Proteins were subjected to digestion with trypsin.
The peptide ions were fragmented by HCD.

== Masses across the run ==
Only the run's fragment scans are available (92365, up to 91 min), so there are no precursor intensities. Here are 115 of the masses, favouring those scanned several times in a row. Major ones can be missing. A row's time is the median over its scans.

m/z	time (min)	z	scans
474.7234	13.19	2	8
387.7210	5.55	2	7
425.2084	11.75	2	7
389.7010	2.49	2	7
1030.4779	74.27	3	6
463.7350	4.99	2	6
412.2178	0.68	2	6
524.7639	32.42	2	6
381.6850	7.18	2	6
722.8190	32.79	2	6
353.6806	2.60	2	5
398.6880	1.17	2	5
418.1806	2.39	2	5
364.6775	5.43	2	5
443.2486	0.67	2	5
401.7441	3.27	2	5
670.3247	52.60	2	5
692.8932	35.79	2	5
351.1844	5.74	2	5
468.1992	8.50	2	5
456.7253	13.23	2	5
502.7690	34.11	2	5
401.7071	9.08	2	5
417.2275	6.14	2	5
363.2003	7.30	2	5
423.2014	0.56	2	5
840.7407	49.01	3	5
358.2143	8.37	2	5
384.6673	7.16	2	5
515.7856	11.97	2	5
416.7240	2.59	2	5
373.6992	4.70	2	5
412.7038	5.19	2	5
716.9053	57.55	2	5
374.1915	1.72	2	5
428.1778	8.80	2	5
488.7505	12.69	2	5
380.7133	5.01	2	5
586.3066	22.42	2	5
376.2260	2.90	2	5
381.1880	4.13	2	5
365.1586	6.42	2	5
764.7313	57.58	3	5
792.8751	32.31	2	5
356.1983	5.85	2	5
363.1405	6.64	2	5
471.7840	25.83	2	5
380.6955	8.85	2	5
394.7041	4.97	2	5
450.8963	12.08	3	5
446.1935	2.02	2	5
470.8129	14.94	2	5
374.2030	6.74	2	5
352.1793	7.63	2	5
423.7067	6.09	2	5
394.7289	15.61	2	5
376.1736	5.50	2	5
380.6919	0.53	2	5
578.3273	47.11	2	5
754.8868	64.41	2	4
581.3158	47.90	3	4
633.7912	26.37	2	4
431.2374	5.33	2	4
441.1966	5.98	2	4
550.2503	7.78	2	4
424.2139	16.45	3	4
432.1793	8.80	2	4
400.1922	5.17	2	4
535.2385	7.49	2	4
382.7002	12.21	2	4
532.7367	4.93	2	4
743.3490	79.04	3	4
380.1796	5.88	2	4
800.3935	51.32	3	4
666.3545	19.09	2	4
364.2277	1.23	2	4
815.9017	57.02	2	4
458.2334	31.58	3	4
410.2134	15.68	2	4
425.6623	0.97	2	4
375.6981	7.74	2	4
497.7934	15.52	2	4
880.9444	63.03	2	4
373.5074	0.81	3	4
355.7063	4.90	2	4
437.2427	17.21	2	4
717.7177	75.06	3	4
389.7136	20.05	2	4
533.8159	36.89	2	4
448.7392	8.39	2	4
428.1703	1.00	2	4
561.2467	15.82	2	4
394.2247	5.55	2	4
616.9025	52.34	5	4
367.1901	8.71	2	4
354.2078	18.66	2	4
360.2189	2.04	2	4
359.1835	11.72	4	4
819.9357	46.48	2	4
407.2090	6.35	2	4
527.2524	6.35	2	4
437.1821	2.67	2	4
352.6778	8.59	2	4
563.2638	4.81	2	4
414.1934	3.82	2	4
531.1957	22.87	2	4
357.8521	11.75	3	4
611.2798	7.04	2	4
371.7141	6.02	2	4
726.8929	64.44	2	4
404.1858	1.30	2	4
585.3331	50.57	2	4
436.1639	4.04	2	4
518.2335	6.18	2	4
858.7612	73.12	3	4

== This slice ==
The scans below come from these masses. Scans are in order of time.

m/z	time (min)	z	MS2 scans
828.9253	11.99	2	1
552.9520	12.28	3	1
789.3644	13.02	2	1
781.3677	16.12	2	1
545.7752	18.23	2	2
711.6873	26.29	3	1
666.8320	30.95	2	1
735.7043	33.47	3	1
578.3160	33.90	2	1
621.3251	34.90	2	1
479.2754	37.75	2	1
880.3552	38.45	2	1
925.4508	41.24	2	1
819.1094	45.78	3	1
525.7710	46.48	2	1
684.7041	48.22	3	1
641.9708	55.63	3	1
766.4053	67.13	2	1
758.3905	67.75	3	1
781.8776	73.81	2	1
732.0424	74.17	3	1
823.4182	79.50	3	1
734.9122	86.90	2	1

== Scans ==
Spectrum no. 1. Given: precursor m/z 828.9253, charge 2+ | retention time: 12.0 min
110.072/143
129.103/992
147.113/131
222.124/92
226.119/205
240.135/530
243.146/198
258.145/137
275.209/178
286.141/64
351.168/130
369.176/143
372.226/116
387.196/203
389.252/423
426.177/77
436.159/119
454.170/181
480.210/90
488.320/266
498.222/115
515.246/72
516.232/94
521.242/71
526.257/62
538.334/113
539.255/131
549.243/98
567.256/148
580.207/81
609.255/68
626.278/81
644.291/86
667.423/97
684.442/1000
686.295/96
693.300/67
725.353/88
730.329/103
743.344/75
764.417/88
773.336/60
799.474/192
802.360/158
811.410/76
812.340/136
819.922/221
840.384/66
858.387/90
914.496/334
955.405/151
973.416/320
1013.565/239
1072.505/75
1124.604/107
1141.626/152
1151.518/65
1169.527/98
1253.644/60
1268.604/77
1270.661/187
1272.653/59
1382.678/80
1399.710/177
Leading candidate: EKEEQVDDPVVNKK (confidence 0.99)
Peak labels:
y1: 147.11
y2: 275.21
y3: 389.25
y4: 488.32
y6: 684.44
y7: 799.47
y8: 914.50
y9: 1013.57
y10: 1141.63
y11: 1270.66
y12: 1399.71
b2: 258.15
b4: 516.23
b5: 644.29
b7: 858.39
b8: 973.42
b10: 1169.53
b11: 1268.60
y1-H2O: 129.10
y3-NH3: 372.23
y10-NH3: 1124.60
y11-NH3: 1253.64
y12-NH3: 1382.68
b2-H2O: 240.14
b3-H2O: 369.18
b4-H2O: 498.22
b5-H2O: 626.28
b6-H2O: 725.35
b8-H2O: 955.41
b10-H2O: 1151.52
precursor-H2O++: 819.92
internal-NK: 243.15
internal-KEEQ: 515.25
internal-PVVNK: 538.33

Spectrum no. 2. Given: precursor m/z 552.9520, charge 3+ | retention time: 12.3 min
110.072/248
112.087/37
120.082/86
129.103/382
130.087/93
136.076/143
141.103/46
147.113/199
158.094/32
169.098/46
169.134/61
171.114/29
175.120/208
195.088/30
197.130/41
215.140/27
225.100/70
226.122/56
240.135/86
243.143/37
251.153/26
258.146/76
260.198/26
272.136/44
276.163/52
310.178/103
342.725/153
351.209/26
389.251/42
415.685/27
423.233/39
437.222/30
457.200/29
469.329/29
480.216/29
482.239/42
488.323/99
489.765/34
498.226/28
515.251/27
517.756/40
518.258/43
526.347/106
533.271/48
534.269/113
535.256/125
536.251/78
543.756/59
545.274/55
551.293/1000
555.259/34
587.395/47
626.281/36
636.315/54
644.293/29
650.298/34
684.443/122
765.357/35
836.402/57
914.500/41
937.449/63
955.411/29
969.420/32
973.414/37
The same neutral mass as scan 1, at another charge and at about the same time. The peaks in common include that scan's b2, b5, b8, y1, y3, y4, y6 and y8.
Leading candidate: EKEEQVDDPVVNKK (confidence 0.99)
Peak labels:
y1: 147.11
y3: 389.25
y4: 488.32
y5: 587.40
y6: 684.44
y6++: 342.73
y8: 914.50
b2: 258.15
b5: 644.29
b8: 973.41
y1-H2O: 129.10
y1-NH3: 130.09
b2-H2O: 240.14
b4-H2O: 498.23
b5-H2O: 626.28
b8-H2O: 955.41
internal-KEEQ: 515.25

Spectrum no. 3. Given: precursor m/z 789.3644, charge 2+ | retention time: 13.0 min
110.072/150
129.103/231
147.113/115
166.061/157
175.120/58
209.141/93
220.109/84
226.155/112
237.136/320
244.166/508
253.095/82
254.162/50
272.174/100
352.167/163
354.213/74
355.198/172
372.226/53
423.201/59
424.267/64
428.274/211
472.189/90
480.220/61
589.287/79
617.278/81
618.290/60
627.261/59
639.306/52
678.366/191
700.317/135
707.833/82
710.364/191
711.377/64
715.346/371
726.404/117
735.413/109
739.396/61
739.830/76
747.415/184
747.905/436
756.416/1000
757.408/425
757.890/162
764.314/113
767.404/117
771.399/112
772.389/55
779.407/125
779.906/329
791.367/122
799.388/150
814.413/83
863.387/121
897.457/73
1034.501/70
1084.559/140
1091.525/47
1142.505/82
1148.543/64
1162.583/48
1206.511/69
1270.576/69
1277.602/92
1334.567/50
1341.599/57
Leading candidate: VHDAGHM(+15.99)VPMDQPK (confidence 0.99)
Peak labels:
y1: 147.11
y2: 244.17
y3: 372.23
y5: 618.29
y6: 715.35
y7: 814.41
y12: 1341.60
y13++: 739.83
b2: 237.14
b4: 423.20
b5: 480.22
b6: 617.28
b7: 764.31
b8: 863.39
b11: 1206.51
b12: 1334.57
y1-H2O: 129.10
y2-H2O: 226.16
y3-H2O: 354.21
y3-NH3: 355.20
y8-CH4SO: 897.46
y12-CH4SO: 1277.60
y13-CH4SO++: 707.83
b7-CH4SO: 700.32
b8-CH4SO: 799.39
b11-CH4SO: 1142.51
b12-CH4SO: 1270.58
a2: 209.14
a6: 589.29
internal-PMDQ: 472.19
imm. H: 110.07

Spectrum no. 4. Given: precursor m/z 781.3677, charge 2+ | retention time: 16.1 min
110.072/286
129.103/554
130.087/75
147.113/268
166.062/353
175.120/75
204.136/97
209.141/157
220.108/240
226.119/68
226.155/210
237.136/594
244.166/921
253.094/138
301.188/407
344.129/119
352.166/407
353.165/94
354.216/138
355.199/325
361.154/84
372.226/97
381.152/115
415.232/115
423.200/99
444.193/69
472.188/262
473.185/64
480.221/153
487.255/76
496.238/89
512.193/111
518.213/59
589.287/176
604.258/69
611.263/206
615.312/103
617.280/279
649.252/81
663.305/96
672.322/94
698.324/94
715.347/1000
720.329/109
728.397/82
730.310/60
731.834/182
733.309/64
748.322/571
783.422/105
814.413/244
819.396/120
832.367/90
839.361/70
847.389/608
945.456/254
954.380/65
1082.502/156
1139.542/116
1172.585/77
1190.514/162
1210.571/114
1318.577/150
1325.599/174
Compared with scan 3, this peptide measures about 15.99 Da lighter. Shared peaks include that scan's b4, b5, b6, y1, y2, y3, y6 and y7. Shifted by that mass: scan 3's b7 to 748.32, b8 to 847.39, b11 to 1190.51, b12 to 1318.58, y12 to 1325.60.
Leading candidate: VHDAGHMVPMDQPK (confidence 0.99)
Peak labels:
y1: 147.11
y2: 244.17
y3: 372.23
y4: 487.26
y6: 715.35
y7: 814.41
y8: 945.46
y10: 1139.54
y11: 1210.57
y12: 1325.60
y12++: 663.31
y13++: 731.83
b2: 237.14
b3: 352.17
b4: 423.20
b5: 480.22
b6: 617.28
b7: 748.32
b8: 847.39
b11: 1190.51
b12: 1318.58
y1-H2O: 129.10
y1-NH3: 130.09
y2-H2O: 226.16
y3-H2O: 354.22
y3-NH3: 355.20
y6-NH3: 698.32
b7-H2O: 730.31
a2: 209.14
a6: 589.29
a7: 720.33
a8: 819.40
internal-QP: 226.12
internal-HD: 253.09
internal-PMD: 344.13
internal-HDAG: 381.15
internal-PMDQ: 472.19
imm. H: 110.07

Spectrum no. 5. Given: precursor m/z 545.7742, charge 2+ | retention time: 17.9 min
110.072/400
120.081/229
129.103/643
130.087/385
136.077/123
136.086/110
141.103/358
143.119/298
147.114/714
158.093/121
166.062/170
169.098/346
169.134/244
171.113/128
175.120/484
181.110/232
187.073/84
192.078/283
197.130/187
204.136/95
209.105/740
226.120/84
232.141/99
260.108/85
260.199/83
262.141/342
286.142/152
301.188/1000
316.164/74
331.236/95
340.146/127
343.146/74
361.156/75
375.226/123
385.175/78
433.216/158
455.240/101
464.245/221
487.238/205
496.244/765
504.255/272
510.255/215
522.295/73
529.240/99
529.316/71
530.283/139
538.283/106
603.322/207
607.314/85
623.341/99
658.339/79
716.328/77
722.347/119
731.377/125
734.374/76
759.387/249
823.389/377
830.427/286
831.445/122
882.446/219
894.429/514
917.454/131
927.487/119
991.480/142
Leading candidate: AHMQTFIDK (confidence 0.90)
Peak labels:
y1: 147.11
y2: 262.14
y3: 375.23
y4: 522.30
y5: 623.34
y7: 882.45
y8++: 510.26
b2: 209.11
b3: 340.15
b6: 716.33
y1-H2O: 129.10
y1-NH3: 130.09
y6-NH3: 734.37
y7-NH3++: 433.22
a2: 181.11
internal-MQT-H2O: 343.15
internal-MQT: 361.16
imm. H: 110.07
imm. F: 120.08
Apparently also in the isolation window: GIDAQVASGGGR (2+), giving b2 171.11, y1 175.12, y2 232.14, b3 286.14, y6 504.26, y7 603.32, y10 917.45

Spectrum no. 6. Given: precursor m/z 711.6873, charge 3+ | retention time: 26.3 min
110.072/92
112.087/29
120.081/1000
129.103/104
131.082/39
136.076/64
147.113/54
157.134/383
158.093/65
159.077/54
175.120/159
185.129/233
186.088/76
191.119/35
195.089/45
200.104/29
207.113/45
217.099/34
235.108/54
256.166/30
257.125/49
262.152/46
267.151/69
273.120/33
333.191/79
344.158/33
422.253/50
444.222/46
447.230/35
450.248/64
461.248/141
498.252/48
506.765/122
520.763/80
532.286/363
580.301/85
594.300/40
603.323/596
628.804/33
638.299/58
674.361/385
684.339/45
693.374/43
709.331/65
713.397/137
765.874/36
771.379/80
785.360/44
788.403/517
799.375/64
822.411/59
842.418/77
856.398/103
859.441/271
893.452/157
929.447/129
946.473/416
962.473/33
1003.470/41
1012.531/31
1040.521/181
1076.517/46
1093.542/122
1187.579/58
Leading candidate: ALAGHKDEAFFSANAAAQASR (confidence 0.99)
Peak labels:
y1: 175.12
y2: 262.15
y3: 333.19
y4: 461.25
y5: 532.29
y6: 603.32
y7: 674.36
y8: 788.40
y9: 859.44
y10: 946.47
y11: 1093.54
y16++: 842.42
b2: 185.13
b3: 256.17
b5: 450.25
b7: 693.37
b8: 822.41
b9: 893.45
b9++: 447.23
b10: 1040.52
b10++: 520.76
b11: 1187.58
b11++: 594.30
b15++: 765.87
y1-NH3: 158.09
y4-NH3: 444.22
y8-NH3: 771.38
y10-NH3: 929.45
y11-NH3: 1076.52
b12-H2O++: 628.80
a2: 157.13
a5: 422.25
a10: 1012.53
internal-SA-CO: 131.08
internal-SA: 159.08
internal-AN: 186.09
internal-GH: 195.09
internal-AQ: 200.10
internal-FS-CO: 207.11
internal-FS-H2O: 217.10
internal-FS: 235.11
internal-ANA: 257.13
internal-SAN: 273.12
internal-SANA: 344.16
imm. H: 110.07
imm. R-NH3: 112.09
imm. F: 120.08

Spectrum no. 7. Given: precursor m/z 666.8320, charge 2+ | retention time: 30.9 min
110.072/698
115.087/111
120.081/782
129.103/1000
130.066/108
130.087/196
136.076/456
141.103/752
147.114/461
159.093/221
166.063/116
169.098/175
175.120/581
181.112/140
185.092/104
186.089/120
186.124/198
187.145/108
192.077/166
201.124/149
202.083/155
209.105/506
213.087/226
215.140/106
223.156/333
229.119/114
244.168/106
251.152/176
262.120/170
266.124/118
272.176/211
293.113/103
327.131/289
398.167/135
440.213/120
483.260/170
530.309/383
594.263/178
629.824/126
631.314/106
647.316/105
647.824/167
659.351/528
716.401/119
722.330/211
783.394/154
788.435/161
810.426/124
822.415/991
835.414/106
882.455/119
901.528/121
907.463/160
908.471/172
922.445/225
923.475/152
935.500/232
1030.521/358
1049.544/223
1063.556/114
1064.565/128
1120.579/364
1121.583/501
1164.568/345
Leading candidate: APDNLYEGGLQR (confidence 0.99)
Peak labels:
y1: 175.12
y5: 530.31
y6: 659.35
y7: 822.42
y8: 935.50
y9: 1049.54
y10: 1164.57
y11++: 631.31
b2: 169.10
b4: 398.17
a2: 141.10
internal-PDN: 327.13
internal-PDNL: 440.21
imm. Y: 136.08

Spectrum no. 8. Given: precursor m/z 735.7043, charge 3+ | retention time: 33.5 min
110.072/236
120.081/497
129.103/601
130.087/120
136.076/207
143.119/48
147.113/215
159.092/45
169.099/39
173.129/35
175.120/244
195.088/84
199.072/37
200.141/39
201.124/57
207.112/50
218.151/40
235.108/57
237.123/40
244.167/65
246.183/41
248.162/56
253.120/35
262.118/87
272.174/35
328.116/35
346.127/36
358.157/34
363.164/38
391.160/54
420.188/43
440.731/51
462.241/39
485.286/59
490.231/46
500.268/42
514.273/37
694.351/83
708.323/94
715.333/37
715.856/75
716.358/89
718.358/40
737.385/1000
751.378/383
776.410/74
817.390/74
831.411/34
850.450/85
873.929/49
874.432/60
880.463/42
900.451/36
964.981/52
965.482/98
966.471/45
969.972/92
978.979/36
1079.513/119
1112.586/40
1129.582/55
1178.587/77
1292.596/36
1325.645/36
Leading candidate: KKEDIEHFVNDGVYQVER (confidence 0.85)
Peak labels:
y1: 175.12
y5: 694.35
y7: 850.45
y8: 965.48
y9: 1079.51
y10: 1178.59
y11: 1325.65
b2++: 129.10
b7: 880.46
b7++: 440.73
b8++: 514.27
imm. H: 110.07
imm. F: 120.08
imm. Y: 136.08

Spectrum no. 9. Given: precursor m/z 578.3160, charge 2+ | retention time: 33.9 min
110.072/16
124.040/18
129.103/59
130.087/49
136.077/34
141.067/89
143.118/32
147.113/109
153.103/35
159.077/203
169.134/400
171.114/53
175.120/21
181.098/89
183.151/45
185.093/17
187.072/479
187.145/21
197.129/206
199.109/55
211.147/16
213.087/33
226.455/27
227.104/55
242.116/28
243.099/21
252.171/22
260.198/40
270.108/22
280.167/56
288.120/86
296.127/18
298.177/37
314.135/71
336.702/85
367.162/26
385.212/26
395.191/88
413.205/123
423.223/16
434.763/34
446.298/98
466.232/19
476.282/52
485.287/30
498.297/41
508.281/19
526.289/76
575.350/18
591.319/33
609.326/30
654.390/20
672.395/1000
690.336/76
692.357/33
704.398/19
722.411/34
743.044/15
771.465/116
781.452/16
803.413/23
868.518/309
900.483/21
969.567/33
Leading candidate: GETPVPESVLK (confidence 0.99)
Peak labels:
y1: 147.11
y2: 260.20
y4: 446.30
y6: 672.40
y6++: 336.70
y7: 771.47
y8: 868.52
y8++: 434.76
y9: 969.57
y9++: 485.29
b2: 187.07
b3: 288.12
y1-H2O: 129.10
y1-NH3: 130.09
y6-H2O: 654.39
y9-H2O++: 476.28
b3-H2O: 270.11
b4-H2O: 367.16
b5-H2O: 466.23
a2: 159.08
internal-PV-CO: 169.13
internal-TP-CO: 171.11
internal-TP-H2O: 181.10
internal-PV: 197.13
internal-TP: 199.11
internal-PE: 227.10
internal-TPV-H2O: 280.17
internal-PES-H2O: 296.13
internal-TPV: 298.18
internal-PES: 314.14
internal-VPES: 413.21
internal-PVPE: 423.22
internal-PESVL: 526.29
internal-PVPESV: 609.33

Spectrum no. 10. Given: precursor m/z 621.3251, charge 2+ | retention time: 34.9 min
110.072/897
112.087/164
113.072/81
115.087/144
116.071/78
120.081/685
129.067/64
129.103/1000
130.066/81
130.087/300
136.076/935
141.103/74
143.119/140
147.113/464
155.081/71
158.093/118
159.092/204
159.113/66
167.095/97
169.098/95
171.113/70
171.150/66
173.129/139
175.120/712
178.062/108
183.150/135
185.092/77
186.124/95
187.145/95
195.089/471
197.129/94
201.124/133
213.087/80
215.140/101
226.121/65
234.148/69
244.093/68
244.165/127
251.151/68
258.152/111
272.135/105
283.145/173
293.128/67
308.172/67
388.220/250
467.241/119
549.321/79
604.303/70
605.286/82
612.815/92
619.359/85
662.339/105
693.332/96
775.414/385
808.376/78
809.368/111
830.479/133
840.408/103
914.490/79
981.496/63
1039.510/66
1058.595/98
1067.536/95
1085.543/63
Leading candidate: YFRPEFLNR (confidence 0.90)
Peak labels:
y1: 175.12
y4: 549.32
y6: 775.41
b3: 467.24
b5: 693.33
b6: 840.41
b8: 1067.54
y1-NH3: 158.09
y2-NH3: 272.14
y7-NH3: 914.49
b2-H2O: 293.13
a2: 283.15
precursor-NH3++: 612.82
imm. R-NH3: 112.09
imm. F: 120.08
imm. Y: 136.08

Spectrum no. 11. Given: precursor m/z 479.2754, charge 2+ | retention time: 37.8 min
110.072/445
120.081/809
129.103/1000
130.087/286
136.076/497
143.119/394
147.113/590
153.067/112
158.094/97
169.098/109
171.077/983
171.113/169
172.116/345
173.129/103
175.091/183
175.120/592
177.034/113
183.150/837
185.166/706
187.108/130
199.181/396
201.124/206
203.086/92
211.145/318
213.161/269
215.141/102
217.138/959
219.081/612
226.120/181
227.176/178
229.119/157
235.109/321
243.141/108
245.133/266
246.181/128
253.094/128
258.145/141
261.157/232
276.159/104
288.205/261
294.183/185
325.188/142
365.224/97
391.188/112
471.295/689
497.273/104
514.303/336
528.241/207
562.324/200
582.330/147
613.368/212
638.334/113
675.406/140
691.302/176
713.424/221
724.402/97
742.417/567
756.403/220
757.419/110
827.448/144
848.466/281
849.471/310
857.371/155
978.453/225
Leading candidate: MLLEPLNK (confidence 0.95)
Peak labels:
y1: 147.11
y2: 261.16
y4: 471.30
y6: 713.42
b2: 245.13
y1-H2O: 129.10
y1-NH3: 130.09
y5-H2O: 582.33
a2: 217.14

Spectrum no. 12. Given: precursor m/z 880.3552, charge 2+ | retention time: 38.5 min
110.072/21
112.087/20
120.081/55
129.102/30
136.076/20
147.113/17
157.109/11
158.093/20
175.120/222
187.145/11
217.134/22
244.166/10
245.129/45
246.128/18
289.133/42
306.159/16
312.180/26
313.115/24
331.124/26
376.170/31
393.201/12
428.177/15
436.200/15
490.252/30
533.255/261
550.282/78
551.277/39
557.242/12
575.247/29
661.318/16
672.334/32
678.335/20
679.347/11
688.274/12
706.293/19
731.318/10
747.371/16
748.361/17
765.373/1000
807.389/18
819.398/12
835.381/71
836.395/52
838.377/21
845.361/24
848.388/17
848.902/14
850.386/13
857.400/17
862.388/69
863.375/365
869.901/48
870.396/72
Leading candidate: FNDEFMEQYEDHR (confidence 0.60)
Peak labels:
y1: 175.12
y2: 312.18
y1-H2O: 157.11
y1-NH3: 158.09
imm. H: 110.07
imm. R-NH3: 112.09
imm. F: 120.08
imm. Y: 136.08

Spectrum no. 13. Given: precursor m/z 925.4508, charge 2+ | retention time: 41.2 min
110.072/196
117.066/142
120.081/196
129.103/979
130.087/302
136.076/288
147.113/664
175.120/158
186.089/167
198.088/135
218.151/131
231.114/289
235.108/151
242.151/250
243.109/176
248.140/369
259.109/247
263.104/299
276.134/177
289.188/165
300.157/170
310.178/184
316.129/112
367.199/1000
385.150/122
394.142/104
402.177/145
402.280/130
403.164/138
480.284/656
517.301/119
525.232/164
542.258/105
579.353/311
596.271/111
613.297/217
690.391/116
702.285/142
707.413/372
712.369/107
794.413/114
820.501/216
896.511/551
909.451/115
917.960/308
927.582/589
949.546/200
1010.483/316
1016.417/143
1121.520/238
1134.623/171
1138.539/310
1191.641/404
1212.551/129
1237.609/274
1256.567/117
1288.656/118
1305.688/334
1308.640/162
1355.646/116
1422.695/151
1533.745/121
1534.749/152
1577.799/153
Leading candidate: ADLQNAVQSENYDLAAK (confidence 0.99)
Peak labels:
y1: 147.11
y2: 218.15
y3: 289.19
y5: 517.30
y7: 794.41
y9: 1010.48
y10: 1138.54
y11: 1237.61
y12: 1308.64
y13: 1422.70
b3: 300.16
b5: 542.26
b6: 613.30
b7: 712.37
y1-H2O: 129.10
y1-NH3: 130.09
y10-NH3: 1121.52
b5-NH3: 525.23
b6-NH3: 596.27
b9-H2O: 909.45
imm. Y: 136.08

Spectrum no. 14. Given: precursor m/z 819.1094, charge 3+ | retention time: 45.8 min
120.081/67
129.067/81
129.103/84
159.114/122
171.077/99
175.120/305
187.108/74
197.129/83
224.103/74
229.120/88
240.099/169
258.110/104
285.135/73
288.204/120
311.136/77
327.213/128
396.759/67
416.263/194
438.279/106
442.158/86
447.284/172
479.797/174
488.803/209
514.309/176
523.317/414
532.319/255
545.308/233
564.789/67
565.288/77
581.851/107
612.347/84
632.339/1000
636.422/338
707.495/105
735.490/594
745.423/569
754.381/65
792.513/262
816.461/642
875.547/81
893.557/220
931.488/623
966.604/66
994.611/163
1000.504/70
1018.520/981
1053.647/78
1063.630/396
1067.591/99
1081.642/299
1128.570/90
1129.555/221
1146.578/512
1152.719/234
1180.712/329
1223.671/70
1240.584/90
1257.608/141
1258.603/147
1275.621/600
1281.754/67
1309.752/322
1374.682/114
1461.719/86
Leading candidate: IGRPVLVGTTSVEQSDALSEQLR (confidence 0.99)
Peak labels:
y1: 175.12
y2: 288.20
y3: 416.26
y4: 545.31
y5: 632.34
y6: 745.42
y7: 816.46
y8: 931.49
y9: 1018.52
y10: 1146.58
y11: 1275.62
y12: 1374.68
y13: 1461.72
b3: 327.21
b6: 636.42
b7: 735.49
b8: 792.51
b8++: 396.76
b9: 893.56
b9++: 447.28
b10: 994.61
b11: 1081.64
b12: 1180.71
b13: 1309.75
y9-H2O: 1000.50
y10-H2O: 1128.57
y10-NH3: 1129.56
y10-H2O++: 564.79
y11-H2O: 1257.61
y11-NH3: 1258.60
b9-H2O: 875.55
b9-H2O++: 438.28
b10-H2O++: 488.80
b11-H2O: 1063.63
b11-H2O++: 532.32
b12-H2O++: 581.85
a7: 707.50
a11: 1053.65
a12: 1152.72
a13: 1281.75
internal-SV-CO: 159.11
internal-SV: 187.11
internal-PV: 197.13
internal-VE: 229.12
internal-EQ-H2O: 240.10
internal-EQ: 258.11
y10-H2O++ 13C: 565.29

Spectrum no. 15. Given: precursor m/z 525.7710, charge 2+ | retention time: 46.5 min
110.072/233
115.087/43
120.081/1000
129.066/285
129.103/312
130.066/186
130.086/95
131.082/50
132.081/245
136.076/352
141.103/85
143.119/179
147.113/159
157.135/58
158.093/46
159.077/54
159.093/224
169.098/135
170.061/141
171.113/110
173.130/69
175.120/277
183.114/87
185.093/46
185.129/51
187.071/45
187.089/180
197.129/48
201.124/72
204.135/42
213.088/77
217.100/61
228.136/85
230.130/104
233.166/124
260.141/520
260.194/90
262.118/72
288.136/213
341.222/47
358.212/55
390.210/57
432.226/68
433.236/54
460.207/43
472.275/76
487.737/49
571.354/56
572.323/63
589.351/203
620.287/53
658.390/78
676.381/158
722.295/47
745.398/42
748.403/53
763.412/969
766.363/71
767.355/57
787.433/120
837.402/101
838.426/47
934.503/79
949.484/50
Leading candidate: TWSSPFGLR (confidence 0.99)
Peak labels:
y1: 175.12
y5: 589.35
y6: 676.38
y7: 763.41
y8: 949.48
b2: 288.14
y1-NH3: 158.09
y5-NH3: 572.32
y7-H2O: 745.40
a2: 260.14
internal-GL-CO: 143.12
internal-GL: 171.11
internal-SP: 185.09
imm. F: 120.08
imm. W: 159.09

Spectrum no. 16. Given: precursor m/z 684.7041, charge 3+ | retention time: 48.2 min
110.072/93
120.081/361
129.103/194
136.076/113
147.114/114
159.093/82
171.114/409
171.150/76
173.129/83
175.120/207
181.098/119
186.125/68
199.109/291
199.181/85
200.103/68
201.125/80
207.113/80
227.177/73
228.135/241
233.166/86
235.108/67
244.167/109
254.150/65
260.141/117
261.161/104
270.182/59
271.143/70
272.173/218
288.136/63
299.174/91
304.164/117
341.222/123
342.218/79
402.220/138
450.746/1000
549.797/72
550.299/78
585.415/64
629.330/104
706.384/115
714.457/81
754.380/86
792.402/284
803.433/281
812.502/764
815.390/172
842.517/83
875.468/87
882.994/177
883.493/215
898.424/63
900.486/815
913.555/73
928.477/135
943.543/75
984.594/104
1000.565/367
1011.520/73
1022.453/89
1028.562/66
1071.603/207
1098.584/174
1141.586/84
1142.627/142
Leading candidate: TWGGRPENVAAAQEALLLR (confidence 0.90)
Peak labels:
y1: 175.12
y5: 585.42
y6: 714.46
y7: 842.52
y8: 913.56
y9: 984.59
y17++: 882.99
b2: 288.14
b8: 898.42
a2: 260.14
imm. W: 159.09
y17++ 13C: 883.49
Apparently also in the isolation window: AGVAAGMPVVGLATR (2+), giving b3 228.14, b4 299.17, y8 812.50, y9 943.54, y10 1000.57, y11 1071.60

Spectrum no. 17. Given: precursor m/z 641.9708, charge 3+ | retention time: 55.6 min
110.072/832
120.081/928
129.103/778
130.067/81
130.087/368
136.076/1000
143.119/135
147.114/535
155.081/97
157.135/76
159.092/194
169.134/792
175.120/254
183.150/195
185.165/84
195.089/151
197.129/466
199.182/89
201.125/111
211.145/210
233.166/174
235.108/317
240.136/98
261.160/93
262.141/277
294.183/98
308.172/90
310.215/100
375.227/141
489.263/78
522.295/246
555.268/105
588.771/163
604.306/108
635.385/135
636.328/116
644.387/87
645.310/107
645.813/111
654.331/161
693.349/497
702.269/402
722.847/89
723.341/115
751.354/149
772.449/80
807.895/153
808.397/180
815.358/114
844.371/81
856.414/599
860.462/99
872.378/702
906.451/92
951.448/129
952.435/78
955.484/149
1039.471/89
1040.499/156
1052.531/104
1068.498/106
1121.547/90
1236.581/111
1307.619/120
Leading candidate: DREEGDLGPVYGFQWR (confidence 0.99)
Peak labels:
y1: 175.12
y3: 489.26
y4: 636.33
y5: 693.35
y6: 856.41
y7: 955.48
y8: 1052.53
b6: 702.27
b7: 815.36
b8: 872.38
b10: 1068.50
a10: 1040.50
imm. F: 120.08
imm. Y: 136.08
imm. W: 159.09

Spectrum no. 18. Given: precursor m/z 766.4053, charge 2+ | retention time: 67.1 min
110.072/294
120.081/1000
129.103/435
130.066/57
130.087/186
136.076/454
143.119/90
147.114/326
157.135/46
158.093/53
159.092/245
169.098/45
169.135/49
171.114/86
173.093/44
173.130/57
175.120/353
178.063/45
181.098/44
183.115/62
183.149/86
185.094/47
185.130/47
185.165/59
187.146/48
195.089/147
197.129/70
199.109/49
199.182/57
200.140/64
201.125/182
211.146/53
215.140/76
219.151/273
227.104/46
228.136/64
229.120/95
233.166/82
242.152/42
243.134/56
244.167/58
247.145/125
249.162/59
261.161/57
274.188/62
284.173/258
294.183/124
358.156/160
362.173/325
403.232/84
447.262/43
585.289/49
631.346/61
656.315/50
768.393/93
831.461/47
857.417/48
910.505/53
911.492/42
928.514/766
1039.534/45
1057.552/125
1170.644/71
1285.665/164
Leading candidate: FVDLEPTVIDEVR (confidence 0.99)
Peak labels:
y1: 175.12
y2: 274.19
y3: 403.23
y5: 631.35
y7: 831.46
y8: 928.51
y9: 1057.55
y10: 1170.64
y11: 1285.67
b2: 247.15
b3: 362.17
y1-NH3: 158.09
y8-H2O: 910.51
y8-NH3: 911.49
a2: 219.15
internal-PT-CO: 171.11
internal-TV-CO: 173.13
internal-PT-H2O: 181.10
internal-TV-H2O: 183.12
internal-PT: 199.11
internal-TV: 201.13
internal-LE-CO: 215.14
internal-EP: 227.10
internal-DL: 229.12
internal-LE: 243.13
imm. F: 120.08

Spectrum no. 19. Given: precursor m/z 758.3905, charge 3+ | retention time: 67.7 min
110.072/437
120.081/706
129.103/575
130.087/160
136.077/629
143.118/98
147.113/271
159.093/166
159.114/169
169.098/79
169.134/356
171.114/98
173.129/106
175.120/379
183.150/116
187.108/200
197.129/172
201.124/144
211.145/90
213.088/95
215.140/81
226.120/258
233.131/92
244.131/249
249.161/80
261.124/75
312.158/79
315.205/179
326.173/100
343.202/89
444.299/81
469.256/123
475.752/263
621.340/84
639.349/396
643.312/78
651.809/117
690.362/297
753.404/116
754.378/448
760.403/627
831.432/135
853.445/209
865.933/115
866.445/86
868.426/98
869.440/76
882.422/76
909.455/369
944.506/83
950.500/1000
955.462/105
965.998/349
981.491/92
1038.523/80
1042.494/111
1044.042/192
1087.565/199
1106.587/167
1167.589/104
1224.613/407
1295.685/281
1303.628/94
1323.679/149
Leading candidate: VSGVLSSSLTVDGVPVDSYLTR, carrying a sodium ion in place of a proton (+21.982 Da) at an undetermined site (confidence 0.90)
Peak labels:
y1: 175.12
y5: 639.35
y6: 754.38
y7: 853.45
y8: 950.50
y8++: 475.75
y10: 1106.59
y16++: 865.93
y17++: 909.46
y18++: 966.00
y20++: 1044.04
y21++: 1087.57
b2: 187.11
b3: 244.13
b4: 343.20
b12: 1167.59
b13: 1224.61
b14: 1323.68
y5-H2O: 621.34
b2-H2O: 169.10
b3-H2O: 226.12
a2: 159.11
a4: 315.21
a14: 1295.69
internal-VP-CO: 169.13
internal-LS-CO: 173.13
internal-VP: 197.13
internal-LS: 201.12
internal-LT: 215.14
internal-PVD: 312.16
imm. Y: 136.08

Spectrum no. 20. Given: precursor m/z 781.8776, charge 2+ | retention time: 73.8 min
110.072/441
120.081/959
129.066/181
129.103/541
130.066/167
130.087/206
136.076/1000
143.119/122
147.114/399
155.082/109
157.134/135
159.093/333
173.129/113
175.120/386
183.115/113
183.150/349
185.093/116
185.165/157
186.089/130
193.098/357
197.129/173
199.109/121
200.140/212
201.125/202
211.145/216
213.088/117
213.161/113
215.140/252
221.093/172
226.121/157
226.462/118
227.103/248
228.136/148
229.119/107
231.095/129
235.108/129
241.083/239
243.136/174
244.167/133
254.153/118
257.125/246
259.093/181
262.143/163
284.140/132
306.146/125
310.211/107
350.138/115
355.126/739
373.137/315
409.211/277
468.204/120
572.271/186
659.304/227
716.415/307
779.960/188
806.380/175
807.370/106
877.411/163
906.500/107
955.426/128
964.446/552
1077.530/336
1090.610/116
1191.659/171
Leading candidate: EENLLSAFSYFDK (confidence 0.90)
Peak labels:
y1: 147.11
y2: 262.14
y3: 409.21
y4: 572.27
y5: 659.30
y6: 806.38
y7: 877.41
y8: 964.45
y9: 1077.53
b2: 259.09
b3: 373.14
y1-H2O: 129.10
y1-NH3: 130.09
b2-H2O: 241.08
b3-H2O: 355.13
b4-H2O: 468.20
a2: 231.10
internal-LS-CO: 173.13
internal-LS-H2O: 183.12
internal-NL-CO: 200.14
internal-LS: 201.13
internal-NL: 228.14
internal-FS: 235.11
internal-SAF: 306.15
imm. F: 120.08
imm. Y: 136.08

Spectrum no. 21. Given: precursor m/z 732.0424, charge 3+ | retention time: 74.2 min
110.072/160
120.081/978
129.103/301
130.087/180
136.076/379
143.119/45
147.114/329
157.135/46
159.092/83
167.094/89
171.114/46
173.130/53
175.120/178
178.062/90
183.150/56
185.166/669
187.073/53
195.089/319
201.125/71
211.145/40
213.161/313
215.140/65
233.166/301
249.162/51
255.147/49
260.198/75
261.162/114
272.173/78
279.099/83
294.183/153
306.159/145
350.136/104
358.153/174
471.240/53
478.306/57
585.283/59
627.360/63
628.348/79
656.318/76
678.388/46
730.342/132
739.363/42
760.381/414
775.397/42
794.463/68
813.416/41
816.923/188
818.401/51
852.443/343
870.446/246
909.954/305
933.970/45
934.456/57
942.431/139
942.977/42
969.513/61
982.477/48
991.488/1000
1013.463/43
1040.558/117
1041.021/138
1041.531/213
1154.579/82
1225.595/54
Leading candidate: IVYDAIGTLADAVGGELNQPR and a sodium ion in place of a proton (+21.982 Da), position not fixed by the fragments (confidence 0.90)
Peak labels:
y1: 175.12
y2: 272.17
y5: 627.36
y8: 870.45
y9: 969.51
y10: 1040.56
y15++: 760.38
y16++: 816.92
y17++: 852.44
y18++: 909.95
y19++: 991.49
y20++: 1041.02
b2: 213.16
b11: 1154.58
y2-NH3: 255.15
y19-H2O++: 982.48
a2: 185.17
internal-IG-CO: 143.12
internal-IG: 171.11
internal-DA: 187.07
internal-TL: 215.14
internal-YD: 279.10
internal-YDA: 350.14
imm. Y: 136.08
y20++ 13C: 1041.53

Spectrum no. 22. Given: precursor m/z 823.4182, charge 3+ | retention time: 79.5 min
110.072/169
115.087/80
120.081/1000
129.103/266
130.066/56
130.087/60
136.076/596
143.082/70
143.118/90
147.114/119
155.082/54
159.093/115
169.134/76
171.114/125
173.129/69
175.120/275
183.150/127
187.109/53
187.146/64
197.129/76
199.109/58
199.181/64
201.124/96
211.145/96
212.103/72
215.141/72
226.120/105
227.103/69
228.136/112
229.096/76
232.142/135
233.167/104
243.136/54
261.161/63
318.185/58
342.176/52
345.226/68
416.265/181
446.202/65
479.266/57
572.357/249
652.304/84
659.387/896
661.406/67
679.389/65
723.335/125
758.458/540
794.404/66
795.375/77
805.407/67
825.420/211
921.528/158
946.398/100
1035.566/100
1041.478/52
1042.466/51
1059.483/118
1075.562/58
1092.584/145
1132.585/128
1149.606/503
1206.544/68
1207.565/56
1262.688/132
Leading candidate: AAMSDNGLEGLFLGGNYVSGVALGR (confidence 0.90)
Peak labels:
y1: 175.12
y2: 232.14
y3: 345.23
y4: 416.27
y6: 572.36
y7: 659.39
y8: 758.46
y9: 921.53
y10: 1035.57
y11: 1092.58
y12: 1149.61
y13: 1262.69
b2: 143.08
b10: 946.40
b11: 1059.48
b12: 1206.54
y11-NH3: 1075.56
y12-NH3: 1132.59
b11-H2O: 1041.48
b11-NH3: 1042.47
a2: 115.09
internal-GL-CO: 143.12
internal-GL: 171.11
internal-VS: 187.11
internal-LE-CO: 215.14
internal-LGG: 228.14
internal-GGN: 229.10
internal-LF-CO: 233.17
internal-LE: 243.14
internal-LF: 261.16
internal-GLF: 318.19
imm. F: 120.08
imm. Y: 136.08

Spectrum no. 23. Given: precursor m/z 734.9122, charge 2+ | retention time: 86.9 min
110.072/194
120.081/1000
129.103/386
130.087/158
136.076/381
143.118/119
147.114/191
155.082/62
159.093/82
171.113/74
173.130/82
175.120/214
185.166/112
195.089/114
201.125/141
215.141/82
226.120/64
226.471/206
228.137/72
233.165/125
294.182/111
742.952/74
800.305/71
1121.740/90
Leading candidate: none found

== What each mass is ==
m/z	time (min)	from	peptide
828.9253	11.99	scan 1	EKEEQVDDPVVNKK
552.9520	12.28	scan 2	EKEEQVDDPVVNKK
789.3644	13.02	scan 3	VHDAGHM(+15.99)VPMDQPK
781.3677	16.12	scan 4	VHDAGHMVPMDQPK
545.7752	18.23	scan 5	AHMQTFIDK
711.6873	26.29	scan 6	ALAGHKDEAFFSANAAAQASR
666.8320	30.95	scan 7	APDNLYEGGLQR
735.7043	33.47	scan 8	KKEDIEHFVNDGVYQVER
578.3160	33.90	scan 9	GETPVPESVLK
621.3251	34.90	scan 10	YFRPEFLNR
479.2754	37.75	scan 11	MLLEPLNK
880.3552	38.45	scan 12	FNDEFMEQYEDHR (uncertain)
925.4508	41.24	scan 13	ADLQNAVQSENYDLAAK
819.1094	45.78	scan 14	IGRPVLVGTTSVEQSDALSEQLR
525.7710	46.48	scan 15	TWSSPFGLR
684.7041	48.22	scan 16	TWGGRPENVAAAQEALLLR
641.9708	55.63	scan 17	DREEGDLGPVYGFQWR
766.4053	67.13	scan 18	FVDLEPTVIDEVR
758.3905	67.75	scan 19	VSGVLSSSLTVDGVPVDSYLTR and a sodium ion in place of a proton (+21.982 Da), position not fixed by the fragments
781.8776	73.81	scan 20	EENLLSAFSYFDK
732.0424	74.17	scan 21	IVYDAIGTLADAVGGELNQPR with a sodium ion in place of a proton (+21.982 Da); the site is not settled
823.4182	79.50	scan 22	AAMSDNGLEGLFLGGNYVSGVALGR
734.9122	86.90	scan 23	unlabelled